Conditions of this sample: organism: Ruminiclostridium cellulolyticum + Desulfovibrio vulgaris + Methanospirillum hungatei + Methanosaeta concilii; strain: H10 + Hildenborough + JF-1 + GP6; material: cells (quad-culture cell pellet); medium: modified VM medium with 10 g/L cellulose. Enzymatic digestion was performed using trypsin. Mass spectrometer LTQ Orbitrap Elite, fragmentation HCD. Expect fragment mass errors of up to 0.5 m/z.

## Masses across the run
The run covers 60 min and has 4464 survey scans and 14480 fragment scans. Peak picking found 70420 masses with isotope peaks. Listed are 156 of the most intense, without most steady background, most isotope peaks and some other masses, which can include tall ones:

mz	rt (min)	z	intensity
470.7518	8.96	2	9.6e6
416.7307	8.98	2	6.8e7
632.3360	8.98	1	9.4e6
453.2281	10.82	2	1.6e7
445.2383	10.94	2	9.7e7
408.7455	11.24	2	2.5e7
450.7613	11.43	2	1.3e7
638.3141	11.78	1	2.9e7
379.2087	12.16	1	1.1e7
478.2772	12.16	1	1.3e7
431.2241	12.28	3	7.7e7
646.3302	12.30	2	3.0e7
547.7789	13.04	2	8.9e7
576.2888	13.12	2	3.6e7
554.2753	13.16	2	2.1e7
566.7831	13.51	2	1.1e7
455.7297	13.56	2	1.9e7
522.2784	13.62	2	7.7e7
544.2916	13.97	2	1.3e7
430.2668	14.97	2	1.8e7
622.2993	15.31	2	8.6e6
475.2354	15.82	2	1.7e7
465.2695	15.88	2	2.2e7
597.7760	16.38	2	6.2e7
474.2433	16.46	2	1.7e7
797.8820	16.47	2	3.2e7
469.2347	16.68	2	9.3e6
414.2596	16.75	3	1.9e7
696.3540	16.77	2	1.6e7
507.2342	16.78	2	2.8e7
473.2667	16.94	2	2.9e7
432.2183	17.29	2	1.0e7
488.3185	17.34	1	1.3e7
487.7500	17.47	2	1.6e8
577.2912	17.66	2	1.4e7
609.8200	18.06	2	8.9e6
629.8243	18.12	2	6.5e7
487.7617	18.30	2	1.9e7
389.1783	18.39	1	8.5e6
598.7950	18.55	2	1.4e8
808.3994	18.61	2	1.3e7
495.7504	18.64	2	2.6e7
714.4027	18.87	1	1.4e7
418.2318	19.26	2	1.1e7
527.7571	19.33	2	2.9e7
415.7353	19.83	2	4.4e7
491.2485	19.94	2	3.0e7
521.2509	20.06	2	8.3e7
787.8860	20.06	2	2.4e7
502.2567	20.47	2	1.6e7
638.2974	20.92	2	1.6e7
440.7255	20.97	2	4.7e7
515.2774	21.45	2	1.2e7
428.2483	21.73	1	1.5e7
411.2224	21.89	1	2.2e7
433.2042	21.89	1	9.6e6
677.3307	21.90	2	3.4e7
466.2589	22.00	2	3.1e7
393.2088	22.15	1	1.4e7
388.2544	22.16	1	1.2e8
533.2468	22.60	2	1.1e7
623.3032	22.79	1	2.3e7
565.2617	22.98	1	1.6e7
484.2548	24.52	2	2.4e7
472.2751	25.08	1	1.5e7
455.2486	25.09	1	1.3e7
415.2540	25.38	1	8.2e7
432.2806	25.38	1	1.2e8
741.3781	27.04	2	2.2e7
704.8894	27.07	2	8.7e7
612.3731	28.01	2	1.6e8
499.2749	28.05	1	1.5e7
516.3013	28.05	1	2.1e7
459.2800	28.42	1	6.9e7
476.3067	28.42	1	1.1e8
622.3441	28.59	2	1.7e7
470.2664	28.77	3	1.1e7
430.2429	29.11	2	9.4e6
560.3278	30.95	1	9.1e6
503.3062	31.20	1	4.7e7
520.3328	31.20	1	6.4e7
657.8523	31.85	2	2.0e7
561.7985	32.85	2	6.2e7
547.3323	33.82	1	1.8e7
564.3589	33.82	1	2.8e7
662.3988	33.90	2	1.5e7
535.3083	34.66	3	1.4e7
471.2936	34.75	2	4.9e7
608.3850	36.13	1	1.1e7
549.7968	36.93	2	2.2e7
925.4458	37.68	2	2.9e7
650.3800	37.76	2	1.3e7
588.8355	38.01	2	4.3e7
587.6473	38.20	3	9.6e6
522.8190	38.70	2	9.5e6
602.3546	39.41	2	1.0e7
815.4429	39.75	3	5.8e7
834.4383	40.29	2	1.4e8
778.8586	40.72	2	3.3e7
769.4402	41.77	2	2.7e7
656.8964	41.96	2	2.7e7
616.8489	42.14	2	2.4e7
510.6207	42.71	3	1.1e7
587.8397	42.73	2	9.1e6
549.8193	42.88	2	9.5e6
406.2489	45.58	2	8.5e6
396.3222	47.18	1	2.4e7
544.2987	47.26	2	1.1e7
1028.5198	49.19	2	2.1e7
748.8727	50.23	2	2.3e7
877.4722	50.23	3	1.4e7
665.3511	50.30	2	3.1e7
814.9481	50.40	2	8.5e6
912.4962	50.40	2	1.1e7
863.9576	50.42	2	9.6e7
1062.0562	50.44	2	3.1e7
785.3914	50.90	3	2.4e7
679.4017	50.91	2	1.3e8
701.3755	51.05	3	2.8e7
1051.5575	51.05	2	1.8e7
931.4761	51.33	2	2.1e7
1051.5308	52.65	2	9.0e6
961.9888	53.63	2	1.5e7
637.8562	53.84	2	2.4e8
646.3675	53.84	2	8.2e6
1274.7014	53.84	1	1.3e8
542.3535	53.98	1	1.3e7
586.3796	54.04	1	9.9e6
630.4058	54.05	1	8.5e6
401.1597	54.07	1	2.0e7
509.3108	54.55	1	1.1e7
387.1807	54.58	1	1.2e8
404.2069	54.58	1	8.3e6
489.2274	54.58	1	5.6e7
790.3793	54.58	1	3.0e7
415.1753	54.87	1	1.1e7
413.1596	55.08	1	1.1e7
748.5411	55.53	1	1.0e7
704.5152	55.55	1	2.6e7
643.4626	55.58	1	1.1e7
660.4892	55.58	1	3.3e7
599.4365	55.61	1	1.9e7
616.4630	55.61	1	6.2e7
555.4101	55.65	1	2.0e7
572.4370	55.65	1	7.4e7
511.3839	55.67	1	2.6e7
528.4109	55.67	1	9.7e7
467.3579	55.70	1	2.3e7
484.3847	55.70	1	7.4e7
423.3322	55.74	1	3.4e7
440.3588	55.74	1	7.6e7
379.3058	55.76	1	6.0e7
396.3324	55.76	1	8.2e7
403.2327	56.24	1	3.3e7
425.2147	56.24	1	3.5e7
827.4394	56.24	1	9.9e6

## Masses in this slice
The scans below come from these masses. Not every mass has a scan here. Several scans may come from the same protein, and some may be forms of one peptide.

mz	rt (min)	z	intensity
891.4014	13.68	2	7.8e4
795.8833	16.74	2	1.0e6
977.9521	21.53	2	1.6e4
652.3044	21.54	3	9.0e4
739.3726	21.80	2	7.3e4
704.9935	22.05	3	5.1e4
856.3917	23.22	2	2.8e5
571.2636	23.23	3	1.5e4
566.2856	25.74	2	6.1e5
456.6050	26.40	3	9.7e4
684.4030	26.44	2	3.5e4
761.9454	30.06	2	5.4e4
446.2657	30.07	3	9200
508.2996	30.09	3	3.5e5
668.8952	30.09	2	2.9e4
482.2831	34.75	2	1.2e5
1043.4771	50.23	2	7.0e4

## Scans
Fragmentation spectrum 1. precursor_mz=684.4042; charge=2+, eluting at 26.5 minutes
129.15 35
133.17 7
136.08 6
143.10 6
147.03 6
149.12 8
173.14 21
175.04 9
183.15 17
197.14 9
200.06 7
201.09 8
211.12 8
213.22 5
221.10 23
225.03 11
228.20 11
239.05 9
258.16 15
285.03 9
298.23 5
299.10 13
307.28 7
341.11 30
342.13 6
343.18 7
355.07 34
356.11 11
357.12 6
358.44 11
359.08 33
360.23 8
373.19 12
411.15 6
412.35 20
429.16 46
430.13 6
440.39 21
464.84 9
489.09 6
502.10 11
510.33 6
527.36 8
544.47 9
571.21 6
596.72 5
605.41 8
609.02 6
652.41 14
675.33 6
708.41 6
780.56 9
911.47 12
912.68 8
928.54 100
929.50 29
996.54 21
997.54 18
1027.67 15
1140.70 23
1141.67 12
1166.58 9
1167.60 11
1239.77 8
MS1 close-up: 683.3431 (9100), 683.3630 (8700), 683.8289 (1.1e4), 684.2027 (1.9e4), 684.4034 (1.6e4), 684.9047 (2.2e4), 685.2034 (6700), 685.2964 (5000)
Assignment: KVIVPIINNSDR
Probability: 90%
Lower-ranked matches: none
Ions assigned:
y1 175.04
b2-17 211.12
b2 228.20
a4 412.35
b4 440.39
y8^2 464.84
y5 605.41
y8-17 911.47
y8 928.54
y8 13C 929.50
y9 1027.67
y10 1140.70
y10 13C 1141.67
y11 1239.77

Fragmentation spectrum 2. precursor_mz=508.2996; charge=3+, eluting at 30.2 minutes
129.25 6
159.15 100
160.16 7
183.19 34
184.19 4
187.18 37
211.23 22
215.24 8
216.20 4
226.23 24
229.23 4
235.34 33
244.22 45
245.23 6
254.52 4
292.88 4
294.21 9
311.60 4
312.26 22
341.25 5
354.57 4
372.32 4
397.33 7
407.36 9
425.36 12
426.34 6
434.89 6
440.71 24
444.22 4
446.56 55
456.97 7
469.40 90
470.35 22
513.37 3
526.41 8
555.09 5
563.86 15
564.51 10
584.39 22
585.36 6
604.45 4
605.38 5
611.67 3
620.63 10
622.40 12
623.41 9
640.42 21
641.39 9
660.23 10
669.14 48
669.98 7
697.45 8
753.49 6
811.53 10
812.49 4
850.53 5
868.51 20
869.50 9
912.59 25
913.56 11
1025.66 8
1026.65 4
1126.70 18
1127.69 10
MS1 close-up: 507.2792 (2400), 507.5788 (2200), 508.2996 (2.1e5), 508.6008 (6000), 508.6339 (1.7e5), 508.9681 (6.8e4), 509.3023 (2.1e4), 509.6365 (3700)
Assignment: SVPLTITNIDPKPK
Probability: 99%
Lower-ranked matches: none
Ions assigned:
y1-18 129.25
a2 159.15
b2 187.18
y2-18 226.23
y4^2 235.34
y2 244.22
y5^2 292.88
y3 372.32
b4 397.33
y12^3 446.56
y8^2 456.97
y4 469.40
y9^2 513.37
y10^2 563.86
y5 584.39
y5 13C 585.36
y11^2 620.63
b12^2 640.42
y12^2 669.14
y6 697.45
y7 811.53
y7 13C 812.49
y8 912.59
y8 13C 913.56
y9 1025.66
y9 13C 1026.65
y10 1126.70
y10 13C 1127.69

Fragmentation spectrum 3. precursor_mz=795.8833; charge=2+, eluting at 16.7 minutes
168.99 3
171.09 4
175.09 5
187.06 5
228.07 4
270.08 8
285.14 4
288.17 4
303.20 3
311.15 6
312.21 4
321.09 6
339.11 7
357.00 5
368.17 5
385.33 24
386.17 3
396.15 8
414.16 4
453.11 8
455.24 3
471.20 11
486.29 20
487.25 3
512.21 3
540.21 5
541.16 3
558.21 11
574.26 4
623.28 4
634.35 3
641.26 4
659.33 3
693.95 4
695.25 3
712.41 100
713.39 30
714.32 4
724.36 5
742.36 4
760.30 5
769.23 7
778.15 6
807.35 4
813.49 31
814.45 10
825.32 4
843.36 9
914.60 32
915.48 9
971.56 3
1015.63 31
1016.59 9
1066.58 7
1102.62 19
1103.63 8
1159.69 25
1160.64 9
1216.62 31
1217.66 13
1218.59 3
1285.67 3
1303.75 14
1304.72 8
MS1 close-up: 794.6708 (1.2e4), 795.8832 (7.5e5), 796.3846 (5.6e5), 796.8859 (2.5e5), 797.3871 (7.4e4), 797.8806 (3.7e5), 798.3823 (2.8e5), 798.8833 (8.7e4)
Assignment: EGTSGGSTTTPETPLR
Probability: 99%
Lower-ranked matches: none
Ions assigned:
y1 175.09
b2 187.06
b3-18 270.08
b3 288.17
y3 385.33
y3 13C 386.17
b5-18 414.16
b6-18 471.20
y4 486.29
y4 13C 487.25
b7-18 558.21
b8-18 659.33
y6 712.41
y6 13C 713.39
b9-18 760.30
y7 813.49
y7 13C 814.45
y8 914.60
y8 13C 915.48
y9 1015.63
y9 13C 1016.59
y10 1102.62
y10 13C 1103.63
y11 1159.69
y11 13C 1160.64
y12 1216.62
y12 13C 1217.66
y13 1303.75
y13 13C 1304.72

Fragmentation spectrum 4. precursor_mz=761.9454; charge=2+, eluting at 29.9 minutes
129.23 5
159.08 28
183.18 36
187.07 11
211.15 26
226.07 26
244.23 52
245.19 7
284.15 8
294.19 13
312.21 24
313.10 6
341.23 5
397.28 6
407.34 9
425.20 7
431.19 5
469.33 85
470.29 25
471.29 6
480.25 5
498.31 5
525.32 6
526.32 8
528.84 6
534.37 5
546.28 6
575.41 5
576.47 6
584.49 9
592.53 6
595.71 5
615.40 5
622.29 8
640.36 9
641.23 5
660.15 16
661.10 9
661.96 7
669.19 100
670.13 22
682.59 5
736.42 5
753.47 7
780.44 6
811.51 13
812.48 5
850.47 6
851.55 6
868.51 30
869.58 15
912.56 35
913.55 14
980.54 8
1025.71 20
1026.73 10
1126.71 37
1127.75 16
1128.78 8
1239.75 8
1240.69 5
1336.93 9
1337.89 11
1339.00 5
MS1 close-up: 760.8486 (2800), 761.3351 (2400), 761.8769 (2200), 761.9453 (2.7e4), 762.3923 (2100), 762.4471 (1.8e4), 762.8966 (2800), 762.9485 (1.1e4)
The same neutral mass as scan 2, at another charge and at about the same time. The peaks in common include that scan's y2, y4, y5, y7, y8, y9, y10 and y12^2.
Assignment: SVPLTITNIDPKPK
Probability: 99%
Lower-ranked matches: none
Ions assigned:
y1-18 129.23
a2 159.08
b2 187.07
y2 244.23
b3 284.15
b4 397.28
y4 469.33
b5-18 480.25
b5 498.31
y5 584.49
b12^2 640.36
y12-18^2 660.15
y12^2 669.19
y7 811.51
y7 13C 812.48
y8 912.56
y8 13C 913.55
y9 1025.71
y9 13C 1026.73
y10 1126.71
y10 13C 1127.75
y11 1239.75
y11 13C 1240.69
y12 1336.93

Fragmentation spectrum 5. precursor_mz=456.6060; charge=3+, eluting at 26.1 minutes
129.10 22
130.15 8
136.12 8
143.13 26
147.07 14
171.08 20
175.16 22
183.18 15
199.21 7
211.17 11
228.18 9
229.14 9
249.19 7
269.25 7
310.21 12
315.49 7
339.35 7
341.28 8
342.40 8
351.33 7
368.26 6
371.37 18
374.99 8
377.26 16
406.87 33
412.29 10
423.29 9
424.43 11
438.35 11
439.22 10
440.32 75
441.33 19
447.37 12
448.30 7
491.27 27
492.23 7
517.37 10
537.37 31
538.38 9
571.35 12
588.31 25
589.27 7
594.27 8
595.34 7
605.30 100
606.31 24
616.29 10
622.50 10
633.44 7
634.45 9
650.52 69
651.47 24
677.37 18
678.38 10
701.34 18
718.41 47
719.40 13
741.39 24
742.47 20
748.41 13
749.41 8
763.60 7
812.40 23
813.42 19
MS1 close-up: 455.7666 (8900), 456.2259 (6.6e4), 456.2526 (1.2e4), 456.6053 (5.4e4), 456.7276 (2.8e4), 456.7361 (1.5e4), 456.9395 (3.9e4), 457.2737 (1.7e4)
Same neutral mass as scan 1, at another charge and at about the same time. The peaks in common include that scan's b2, b4, y1 and y5.
Assignment: KVIVPIINNSDR
Probability: 99%
Lower-ranked matches: none
Ions assigned:
y1 175.16
b2-17 211.17
b2 228.18
b5^2 269.25
b3 341.28
y3 377.26
b4-17 423.29
b4 440.32
b4 13C 441.33
y4 491.27
y4 13C 492.23
b5 537.37
b5 13C 538.38
y5-17 or b11-18^2 588.31
y5 605.30
y5 13C 606.31
b6-17 633.44
b6 650.52
b6 13C 651.47
y6-17 701.34
y6 718.41
y6 13C 719.40
b7 763.60

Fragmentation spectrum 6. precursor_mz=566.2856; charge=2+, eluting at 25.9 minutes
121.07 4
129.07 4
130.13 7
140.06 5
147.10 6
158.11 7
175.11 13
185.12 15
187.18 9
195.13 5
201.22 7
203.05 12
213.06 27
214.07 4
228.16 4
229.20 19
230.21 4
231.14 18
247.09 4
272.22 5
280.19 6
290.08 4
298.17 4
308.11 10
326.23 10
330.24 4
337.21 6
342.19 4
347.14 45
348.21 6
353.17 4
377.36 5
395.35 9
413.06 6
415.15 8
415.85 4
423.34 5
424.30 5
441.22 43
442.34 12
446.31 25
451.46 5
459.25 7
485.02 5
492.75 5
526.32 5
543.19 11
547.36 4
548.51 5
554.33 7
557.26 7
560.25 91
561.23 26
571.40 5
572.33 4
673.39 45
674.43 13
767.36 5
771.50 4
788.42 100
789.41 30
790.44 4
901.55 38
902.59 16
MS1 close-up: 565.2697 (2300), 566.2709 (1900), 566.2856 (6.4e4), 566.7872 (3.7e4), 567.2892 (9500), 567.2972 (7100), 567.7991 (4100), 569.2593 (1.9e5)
Assignment: ETIDINVGDR
Probability: 99%
Lower-ranked matches: none
Ions assigned:
y1-17 158.11
y1 175.11
a2 203.05
b2-18 213.06
b2 231.14
y2 290.08
b3-18 326.23
y3-17 330.24
y6^2 337.21
y3 347.14
b4-18 441.22
b4-18 13C 442.34
y4 446.31
b4 459.25
y5-17 543.19
b5-18 554.33
prec-18^2 557.26
y5 560.25
y5 13C 561.23
b5 572.33
y6 673.39
y6 13C 674.43
b7-18 767.36
y7 788.42
y7 13C 789.41
y8 901.55
y8 13C 902.59

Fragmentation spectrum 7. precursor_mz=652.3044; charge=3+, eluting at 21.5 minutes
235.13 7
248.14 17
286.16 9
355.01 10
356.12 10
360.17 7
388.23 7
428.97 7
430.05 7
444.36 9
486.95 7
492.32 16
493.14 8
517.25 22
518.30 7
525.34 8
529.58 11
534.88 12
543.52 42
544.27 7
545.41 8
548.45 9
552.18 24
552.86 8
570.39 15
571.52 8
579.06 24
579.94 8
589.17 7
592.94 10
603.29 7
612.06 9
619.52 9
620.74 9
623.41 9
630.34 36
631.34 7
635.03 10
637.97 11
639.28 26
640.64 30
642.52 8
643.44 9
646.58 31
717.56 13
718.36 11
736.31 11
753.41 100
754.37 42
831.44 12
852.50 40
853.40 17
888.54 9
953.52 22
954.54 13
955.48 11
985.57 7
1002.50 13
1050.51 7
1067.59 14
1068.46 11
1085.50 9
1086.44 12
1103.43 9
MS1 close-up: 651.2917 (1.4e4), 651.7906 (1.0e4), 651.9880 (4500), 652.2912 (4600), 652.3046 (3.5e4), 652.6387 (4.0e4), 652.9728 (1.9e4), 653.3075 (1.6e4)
Assignment: KDGSEISNGNTVNFEDTK
Probability: 99%
Lower-ranked matches: none
Ions assigned:
y2 248.14
a4 360.17
b4 388.23
y4 492.32
b5 517.25
b5 13C 518.30
b11-18^2 543.52
b11^2 552.18
b12-18^2 592.94
b6 630.34
b6 13C 631.34
y5 639.28
prec-18^3 646.58
y6 753.41
y6 13C 754.37
b8 831.44
y7 852.50
y7 13C 853.40
b9 888.54
y8 953.52
y8 13C 954.54
b10-17 985.57
b10 1002.50
y9-17 1050.51
y9 1067.59
y9 13C 1068.46
b11-18 1085.50

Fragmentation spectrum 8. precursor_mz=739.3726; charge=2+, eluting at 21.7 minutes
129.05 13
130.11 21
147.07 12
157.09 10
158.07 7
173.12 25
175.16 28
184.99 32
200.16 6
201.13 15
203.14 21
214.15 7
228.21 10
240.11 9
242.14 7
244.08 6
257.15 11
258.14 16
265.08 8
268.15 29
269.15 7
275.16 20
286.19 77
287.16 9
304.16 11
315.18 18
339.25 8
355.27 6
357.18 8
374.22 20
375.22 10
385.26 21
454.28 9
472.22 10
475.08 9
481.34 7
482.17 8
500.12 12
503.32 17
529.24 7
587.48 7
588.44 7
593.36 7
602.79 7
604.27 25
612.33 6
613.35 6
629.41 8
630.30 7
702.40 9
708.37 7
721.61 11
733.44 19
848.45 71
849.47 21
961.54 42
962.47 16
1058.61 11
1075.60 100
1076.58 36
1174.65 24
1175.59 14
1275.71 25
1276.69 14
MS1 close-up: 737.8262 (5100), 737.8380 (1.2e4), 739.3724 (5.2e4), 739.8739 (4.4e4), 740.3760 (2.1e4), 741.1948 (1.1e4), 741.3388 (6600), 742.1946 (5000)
Assignment: TTTVNLDETEVQK
Probability: 99%
Lower-ranked matches: none
Ions assigned:
y1-17 130.11
y1 147.07
a2 175.16
b2 203.14
y2-18 257.15
y2-17 258.14
y2 275.16
b3-18 286.19
b3 304.16
y3-17 357.18
y3 374.22
b4-18 385.26
y8^2 481.34
y4 503.32
y5-17 587.48
y5 604.27
b6-18 612.33
y11-18^2 629.41
y6 733.44
y7 848.45
y7 13C 849.47
y8 961.54
y8 13C 962.47
y9-17 1058.61
y9 1075.60
y9 13C 1076.58
y10 1174.65
y10 13C 1175.59
y11 1275.71
y11 13C 1276.69

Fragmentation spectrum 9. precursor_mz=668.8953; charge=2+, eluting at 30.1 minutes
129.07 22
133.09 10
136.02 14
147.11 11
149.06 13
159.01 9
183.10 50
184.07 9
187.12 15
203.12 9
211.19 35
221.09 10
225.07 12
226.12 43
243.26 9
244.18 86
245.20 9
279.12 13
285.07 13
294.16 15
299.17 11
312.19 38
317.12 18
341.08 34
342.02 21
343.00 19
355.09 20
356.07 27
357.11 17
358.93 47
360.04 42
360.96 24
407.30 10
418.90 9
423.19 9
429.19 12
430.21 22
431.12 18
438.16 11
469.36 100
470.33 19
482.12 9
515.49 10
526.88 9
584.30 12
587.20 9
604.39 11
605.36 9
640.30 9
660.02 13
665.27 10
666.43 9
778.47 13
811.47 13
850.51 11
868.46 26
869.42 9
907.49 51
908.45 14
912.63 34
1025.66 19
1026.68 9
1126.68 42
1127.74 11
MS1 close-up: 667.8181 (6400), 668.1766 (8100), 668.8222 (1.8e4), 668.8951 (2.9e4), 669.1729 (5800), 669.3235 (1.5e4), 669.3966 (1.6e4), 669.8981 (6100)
Compared with scan 4, this peptide measures about 186.10 Da lighter. The two peak together, so the shorter may have broken off the longer in the ion source. Recurring here: that scan's y2, y4, y5, y7, y8, y9 and y10. Moved by the same mass: scan 4's b4 to 211.19 (b2 here), b5 to 312.19 (b3 here).
Assignment: PLTITNIDPKPK
Probability: 99%
Lower-ranked matches: none
Ions assigned:
y1-18 129.07
y1 147.11
a2 183.10
b2 211.19
y2-18 226.12
y2 244.18
b3-18 294.16
b3 312.19
b4-18 407.30
y4 469.36
y4 13C 470.33
y5 584.30
b6 640.30
prec-18^2 660.02
y7 811.47
b8-18 850.51
b8 868.46
b8 13C 869.42
y8 912.63
y9 1025.66
y9 13C 1026.68
y10 1126.68
y10 13C 1127.74

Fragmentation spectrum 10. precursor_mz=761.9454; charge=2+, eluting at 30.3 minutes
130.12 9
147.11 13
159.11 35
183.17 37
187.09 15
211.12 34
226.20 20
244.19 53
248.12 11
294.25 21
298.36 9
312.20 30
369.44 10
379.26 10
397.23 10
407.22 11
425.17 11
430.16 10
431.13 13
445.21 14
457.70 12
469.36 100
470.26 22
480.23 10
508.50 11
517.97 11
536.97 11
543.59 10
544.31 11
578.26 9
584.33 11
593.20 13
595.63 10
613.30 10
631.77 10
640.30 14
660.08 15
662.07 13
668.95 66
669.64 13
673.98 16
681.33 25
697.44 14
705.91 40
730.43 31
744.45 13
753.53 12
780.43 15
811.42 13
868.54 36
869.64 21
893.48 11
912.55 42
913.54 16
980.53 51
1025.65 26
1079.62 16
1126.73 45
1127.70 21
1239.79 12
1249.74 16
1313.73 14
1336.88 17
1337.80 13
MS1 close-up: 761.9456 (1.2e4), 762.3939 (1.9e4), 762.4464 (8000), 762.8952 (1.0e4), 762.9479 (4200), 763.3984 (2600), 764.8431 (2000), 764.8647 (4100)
Same precursor as scan 4 and at about the same time. Shared peaks include that scan's y5, y7, y8, y9, y10, y11, y12 and y12^2.
Assignment: SVPLTITNIDPKPK
Probability: 99%
Lower-ranked matches: none
Ions assigned:
y1-17 130.12
y1 147.11
a2 159.11
b2 187.09
y2-18 226.20
y2 244.19
b4-18 379.26
b4 397.23
y4 469.36
y4 13C 470.26
b5-18 480.23
y5 584.33
y12^2 668.95
y6 697.44
y7 811.42
y8 912.55
y8 13C 913.54
y9 1025.65
y10 1126.73
y10 13C 1127.70
y11 1239.79
y12 1336.88
y12 13C 1337.80

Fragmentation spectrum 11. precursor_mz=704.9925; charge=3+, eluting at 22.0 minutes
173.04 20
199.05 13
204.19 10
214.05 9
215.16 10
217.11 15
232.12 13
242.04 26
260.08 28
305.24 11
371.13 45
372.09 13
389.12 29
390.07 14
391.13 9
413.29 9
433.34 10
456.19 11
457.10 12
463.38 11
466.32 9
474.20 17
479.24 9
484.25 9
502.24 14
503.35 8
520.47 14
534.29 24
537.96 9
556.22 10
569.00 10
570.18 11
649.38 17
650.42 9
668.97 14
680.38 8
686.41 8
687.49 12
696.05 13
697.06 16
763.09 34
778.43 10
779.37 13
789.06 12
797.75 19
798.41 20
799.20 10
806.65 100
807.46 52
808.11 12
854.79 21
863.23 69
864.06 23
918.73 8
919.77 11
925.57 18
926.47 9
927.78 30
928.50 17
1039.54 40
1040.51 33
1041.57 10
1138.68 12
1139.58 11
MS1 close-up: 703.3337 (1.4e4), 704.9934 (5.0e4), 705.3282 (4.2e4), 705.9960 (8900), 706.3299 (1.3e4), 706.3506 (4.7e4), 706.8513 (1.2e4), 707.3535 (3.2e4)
Assignment: DGSEISNGNTVNFEDTKTGK
Probability: 99%
Lower-ranked matches: none
Ions assigned:
b2 173.04
y2 204.19
y4^2 217.11
a3 232.12
b3-18 242.04
b3 260.08
y3 305.24
b4-18 371.13
b4-18 13C 372.09
b4 389.12
y4 433.34
y8^2 463.38
a5 474.20
b10-18^2 479.24
b5-18 484.25
b5 502.24
y9^2 520.47
y5 534.29
b11^2 or y15^3 537.96
y6 649.38
y6 13C 650.42
y14^2 763.09
y7 778.43
y15^2 806.65
y16^2 863.23
y8 925.57
y8 13C 926.47
y17^2 927.78
y9 1039.54
y9 13C 1040.51
y10 1138.68
y10 13C 1139.58

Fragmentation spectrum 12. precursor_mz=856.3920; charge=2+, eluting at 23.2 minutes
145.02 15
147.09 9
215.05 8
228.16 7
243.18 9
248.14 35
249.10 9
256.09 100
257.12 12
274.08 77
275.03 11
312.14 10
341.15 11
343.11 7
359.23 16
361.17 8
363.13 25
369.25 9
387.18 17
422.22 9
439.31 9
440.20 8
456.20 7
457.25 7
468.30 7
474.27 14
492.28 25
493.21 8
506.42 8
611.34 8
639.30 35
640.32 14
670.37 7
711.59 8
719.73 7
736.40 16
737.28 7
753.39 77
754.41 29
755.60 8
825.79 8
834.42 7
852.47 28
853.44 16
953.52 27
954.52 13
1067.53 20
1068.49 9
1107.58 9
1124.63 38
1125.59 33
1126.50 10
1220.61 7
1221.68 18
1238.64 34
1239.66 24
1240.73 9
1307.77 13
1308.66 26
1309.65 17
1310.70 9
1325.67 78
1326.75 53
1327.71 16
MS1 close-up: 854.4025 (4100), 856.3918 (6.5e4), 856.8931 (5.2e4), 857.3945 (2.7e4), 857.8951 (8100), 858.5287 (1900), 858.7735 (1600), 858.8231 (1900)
Compared with scan 7, the neutral mass is about 243.12 Da lighter. The peaks in common include scan 7's y2, y4, y5, y6, y7, y8 and y9. Shifted by that mass: that scan's b4 to 145.02 (b2 here), b5 to 274.08 (b3 here), b6 to 387.18 (b4 here).
Assignment: GSEISNGNTVNFEDTK
Probability: 99%
Lower-ranked matches: none
Ions assigned:
b2 145.02
y1 147.09
y2 248.14
b3-18 256.09
b3 274.08
a4 359.23
y3 363.13
b4-18 369.25
b4 387.18
b5-18 456.20
y8-18^2 468.30
b5 474.27
y4 492.28
y4 13C 493.21
y5 639.30
y5 13C 640.32
y6-17 736.40
y6-17 13C 737.28
y6 753.39
y6 13C 754.41
y7-18 834.42
y7 852.47
y7 13C 853.44
y8 953.52
y8 13C 954.52
y9 1067.53
y9 13C 1068.49
y10-17 1107.58
y10 1124.63
y10 13C 1125.59
y11-17 1221.68
y11 1238.64
y11 13C 1239.66
y12-17 1308.66
y12-17 13C 1309.65
y12 1325.67
y12 13C 1326.75

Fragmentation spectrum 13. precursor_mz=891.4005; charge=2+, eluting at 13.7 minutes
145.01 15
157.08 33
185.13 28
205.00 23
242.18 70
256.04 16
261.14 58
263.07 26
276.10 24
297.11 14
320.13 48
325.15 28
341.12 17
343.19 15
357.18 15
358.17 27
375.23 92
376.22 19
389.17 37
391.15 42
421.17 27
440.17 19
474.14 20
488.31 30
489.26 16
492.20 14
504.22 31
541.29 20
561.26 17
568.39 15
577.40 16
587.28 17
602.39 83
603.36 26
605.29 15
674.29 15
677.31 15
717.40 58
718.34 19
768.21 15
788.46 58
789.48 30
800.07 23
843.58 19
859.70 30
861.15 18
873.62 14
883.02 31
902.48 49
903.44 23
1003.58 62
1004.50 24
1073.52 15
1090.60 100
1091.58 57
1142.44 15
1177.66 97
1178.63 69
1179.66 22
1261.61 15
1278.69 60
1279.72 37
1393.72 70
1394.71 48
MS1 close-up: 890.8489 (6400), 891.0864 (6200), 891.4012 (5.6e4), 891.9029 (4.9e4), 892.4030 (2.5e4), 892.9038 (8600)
Assignment: IAGM(ox)DTSSTNADNLNNK
Probability: 99%
Lower-ranked matches: none
Ions assigned:
a2 157.08
b2 185.13
b3 242.18
y2 261.14
y3-18 357.18
y3-17 358.17
y3 375.23
y3 13C 376.22
b4 389.17
y4 488.31
b5 504.22
a6 577.40
b6-18 587.28
y5 602.39
y5 13C 603.36
b6 605.29
b7-18 674.29
y6 717.40
y6 13C 718.34
y7 788.46
y7 13C 789.48
y8 902.48
y8 13C 903.44
y9 1003.58
y9 13C 1004.50
y10-17 1073.52
y10 1090.60
y10 13C 1091.58
y11 1177.66
y11 13C 1178.63
y12-17 1261.61
y12 1278.69
y12 13C 1279.72
y13 1393.72
y13 13C 1394.71

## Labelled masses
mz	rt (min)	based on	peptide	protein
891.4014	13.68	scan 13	IAGM(ox)DTSSTNADNLNNK	Na-Ca exchanger/integrin-beta4 (B8I652)
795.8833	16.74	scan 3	EGTSGGSTTTPETPLR	Na-Ca exchanger/integrin-beta4 (B8I652)
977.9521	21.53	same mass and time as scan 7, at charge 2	KDGSEISNGNTVNFEDTK	Na-Ca exchanger/integrin-beta4 (B8I652)
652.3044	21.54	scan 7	KDGSEISNGNTVNFEDTK	Na-Ca exchanger/integrin-beta4 (B8I652)
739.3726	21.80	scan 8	TTTVNLDETEVQK	Na-Ca exchanger/integrin-beta4 (B8I652)
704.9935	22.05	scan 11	DGSEISNGNTVNFEDTKTGK	Na-Ca exchanger/integrin-beta4 (B8I652)
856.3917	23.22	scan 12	GSEISNGNTVNFEDTK	Na-Ca exchanger/integrin-beta4 (B8I652)
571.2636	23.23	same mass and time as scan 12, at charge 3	GSEISNGNTVNFEDTK	Na-Ca exchanger/integrin-beta4 (B8I652)
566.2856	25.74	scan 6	ETIDINVGDR	Na-Ca exchanger/integrin-beta4 (B8I652)
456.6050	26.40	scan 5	KVIVPIINNSDR	Na-Ca exchanger/integrin-beta4 (B8I652)
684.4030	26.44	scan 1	KVIVPIINNSDR	Na-Ca exchanger/integrin-beta4 (B8I652)
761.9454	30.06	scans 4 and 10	SVPLTITNIDPKPK	Na-Ca exchanger/integrin-beta4 (B8I652)
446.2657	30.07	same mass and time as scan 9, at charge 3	PLTITNIDPKPK	Na-Ca exchanger/integrin-beta4 (B8I652)
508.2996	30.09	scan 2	SVPLTITNIDPKPK	Na-Ca exchanger/integrin-beta4 (B8I652)
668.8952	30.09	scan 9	PLTITNIDPKPK	Na-Ca exchanger/integrin-beta4 (B8I652)
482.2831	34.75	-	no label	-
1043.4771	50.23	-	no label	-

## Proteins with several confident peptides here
- Scans 1, 2, 3, 4, 5, 6, 7, 8, 9, 10, 11, 12 and 13: 10 peptides of Na-Ca exchanger/integrin-beta4 (Ccel_2489, B8I652). These scans cover residues 536-549, 1119-1139, 1228-1253, 1270-1282, 1297-1308 and 1589-1605 of its 1661 residues.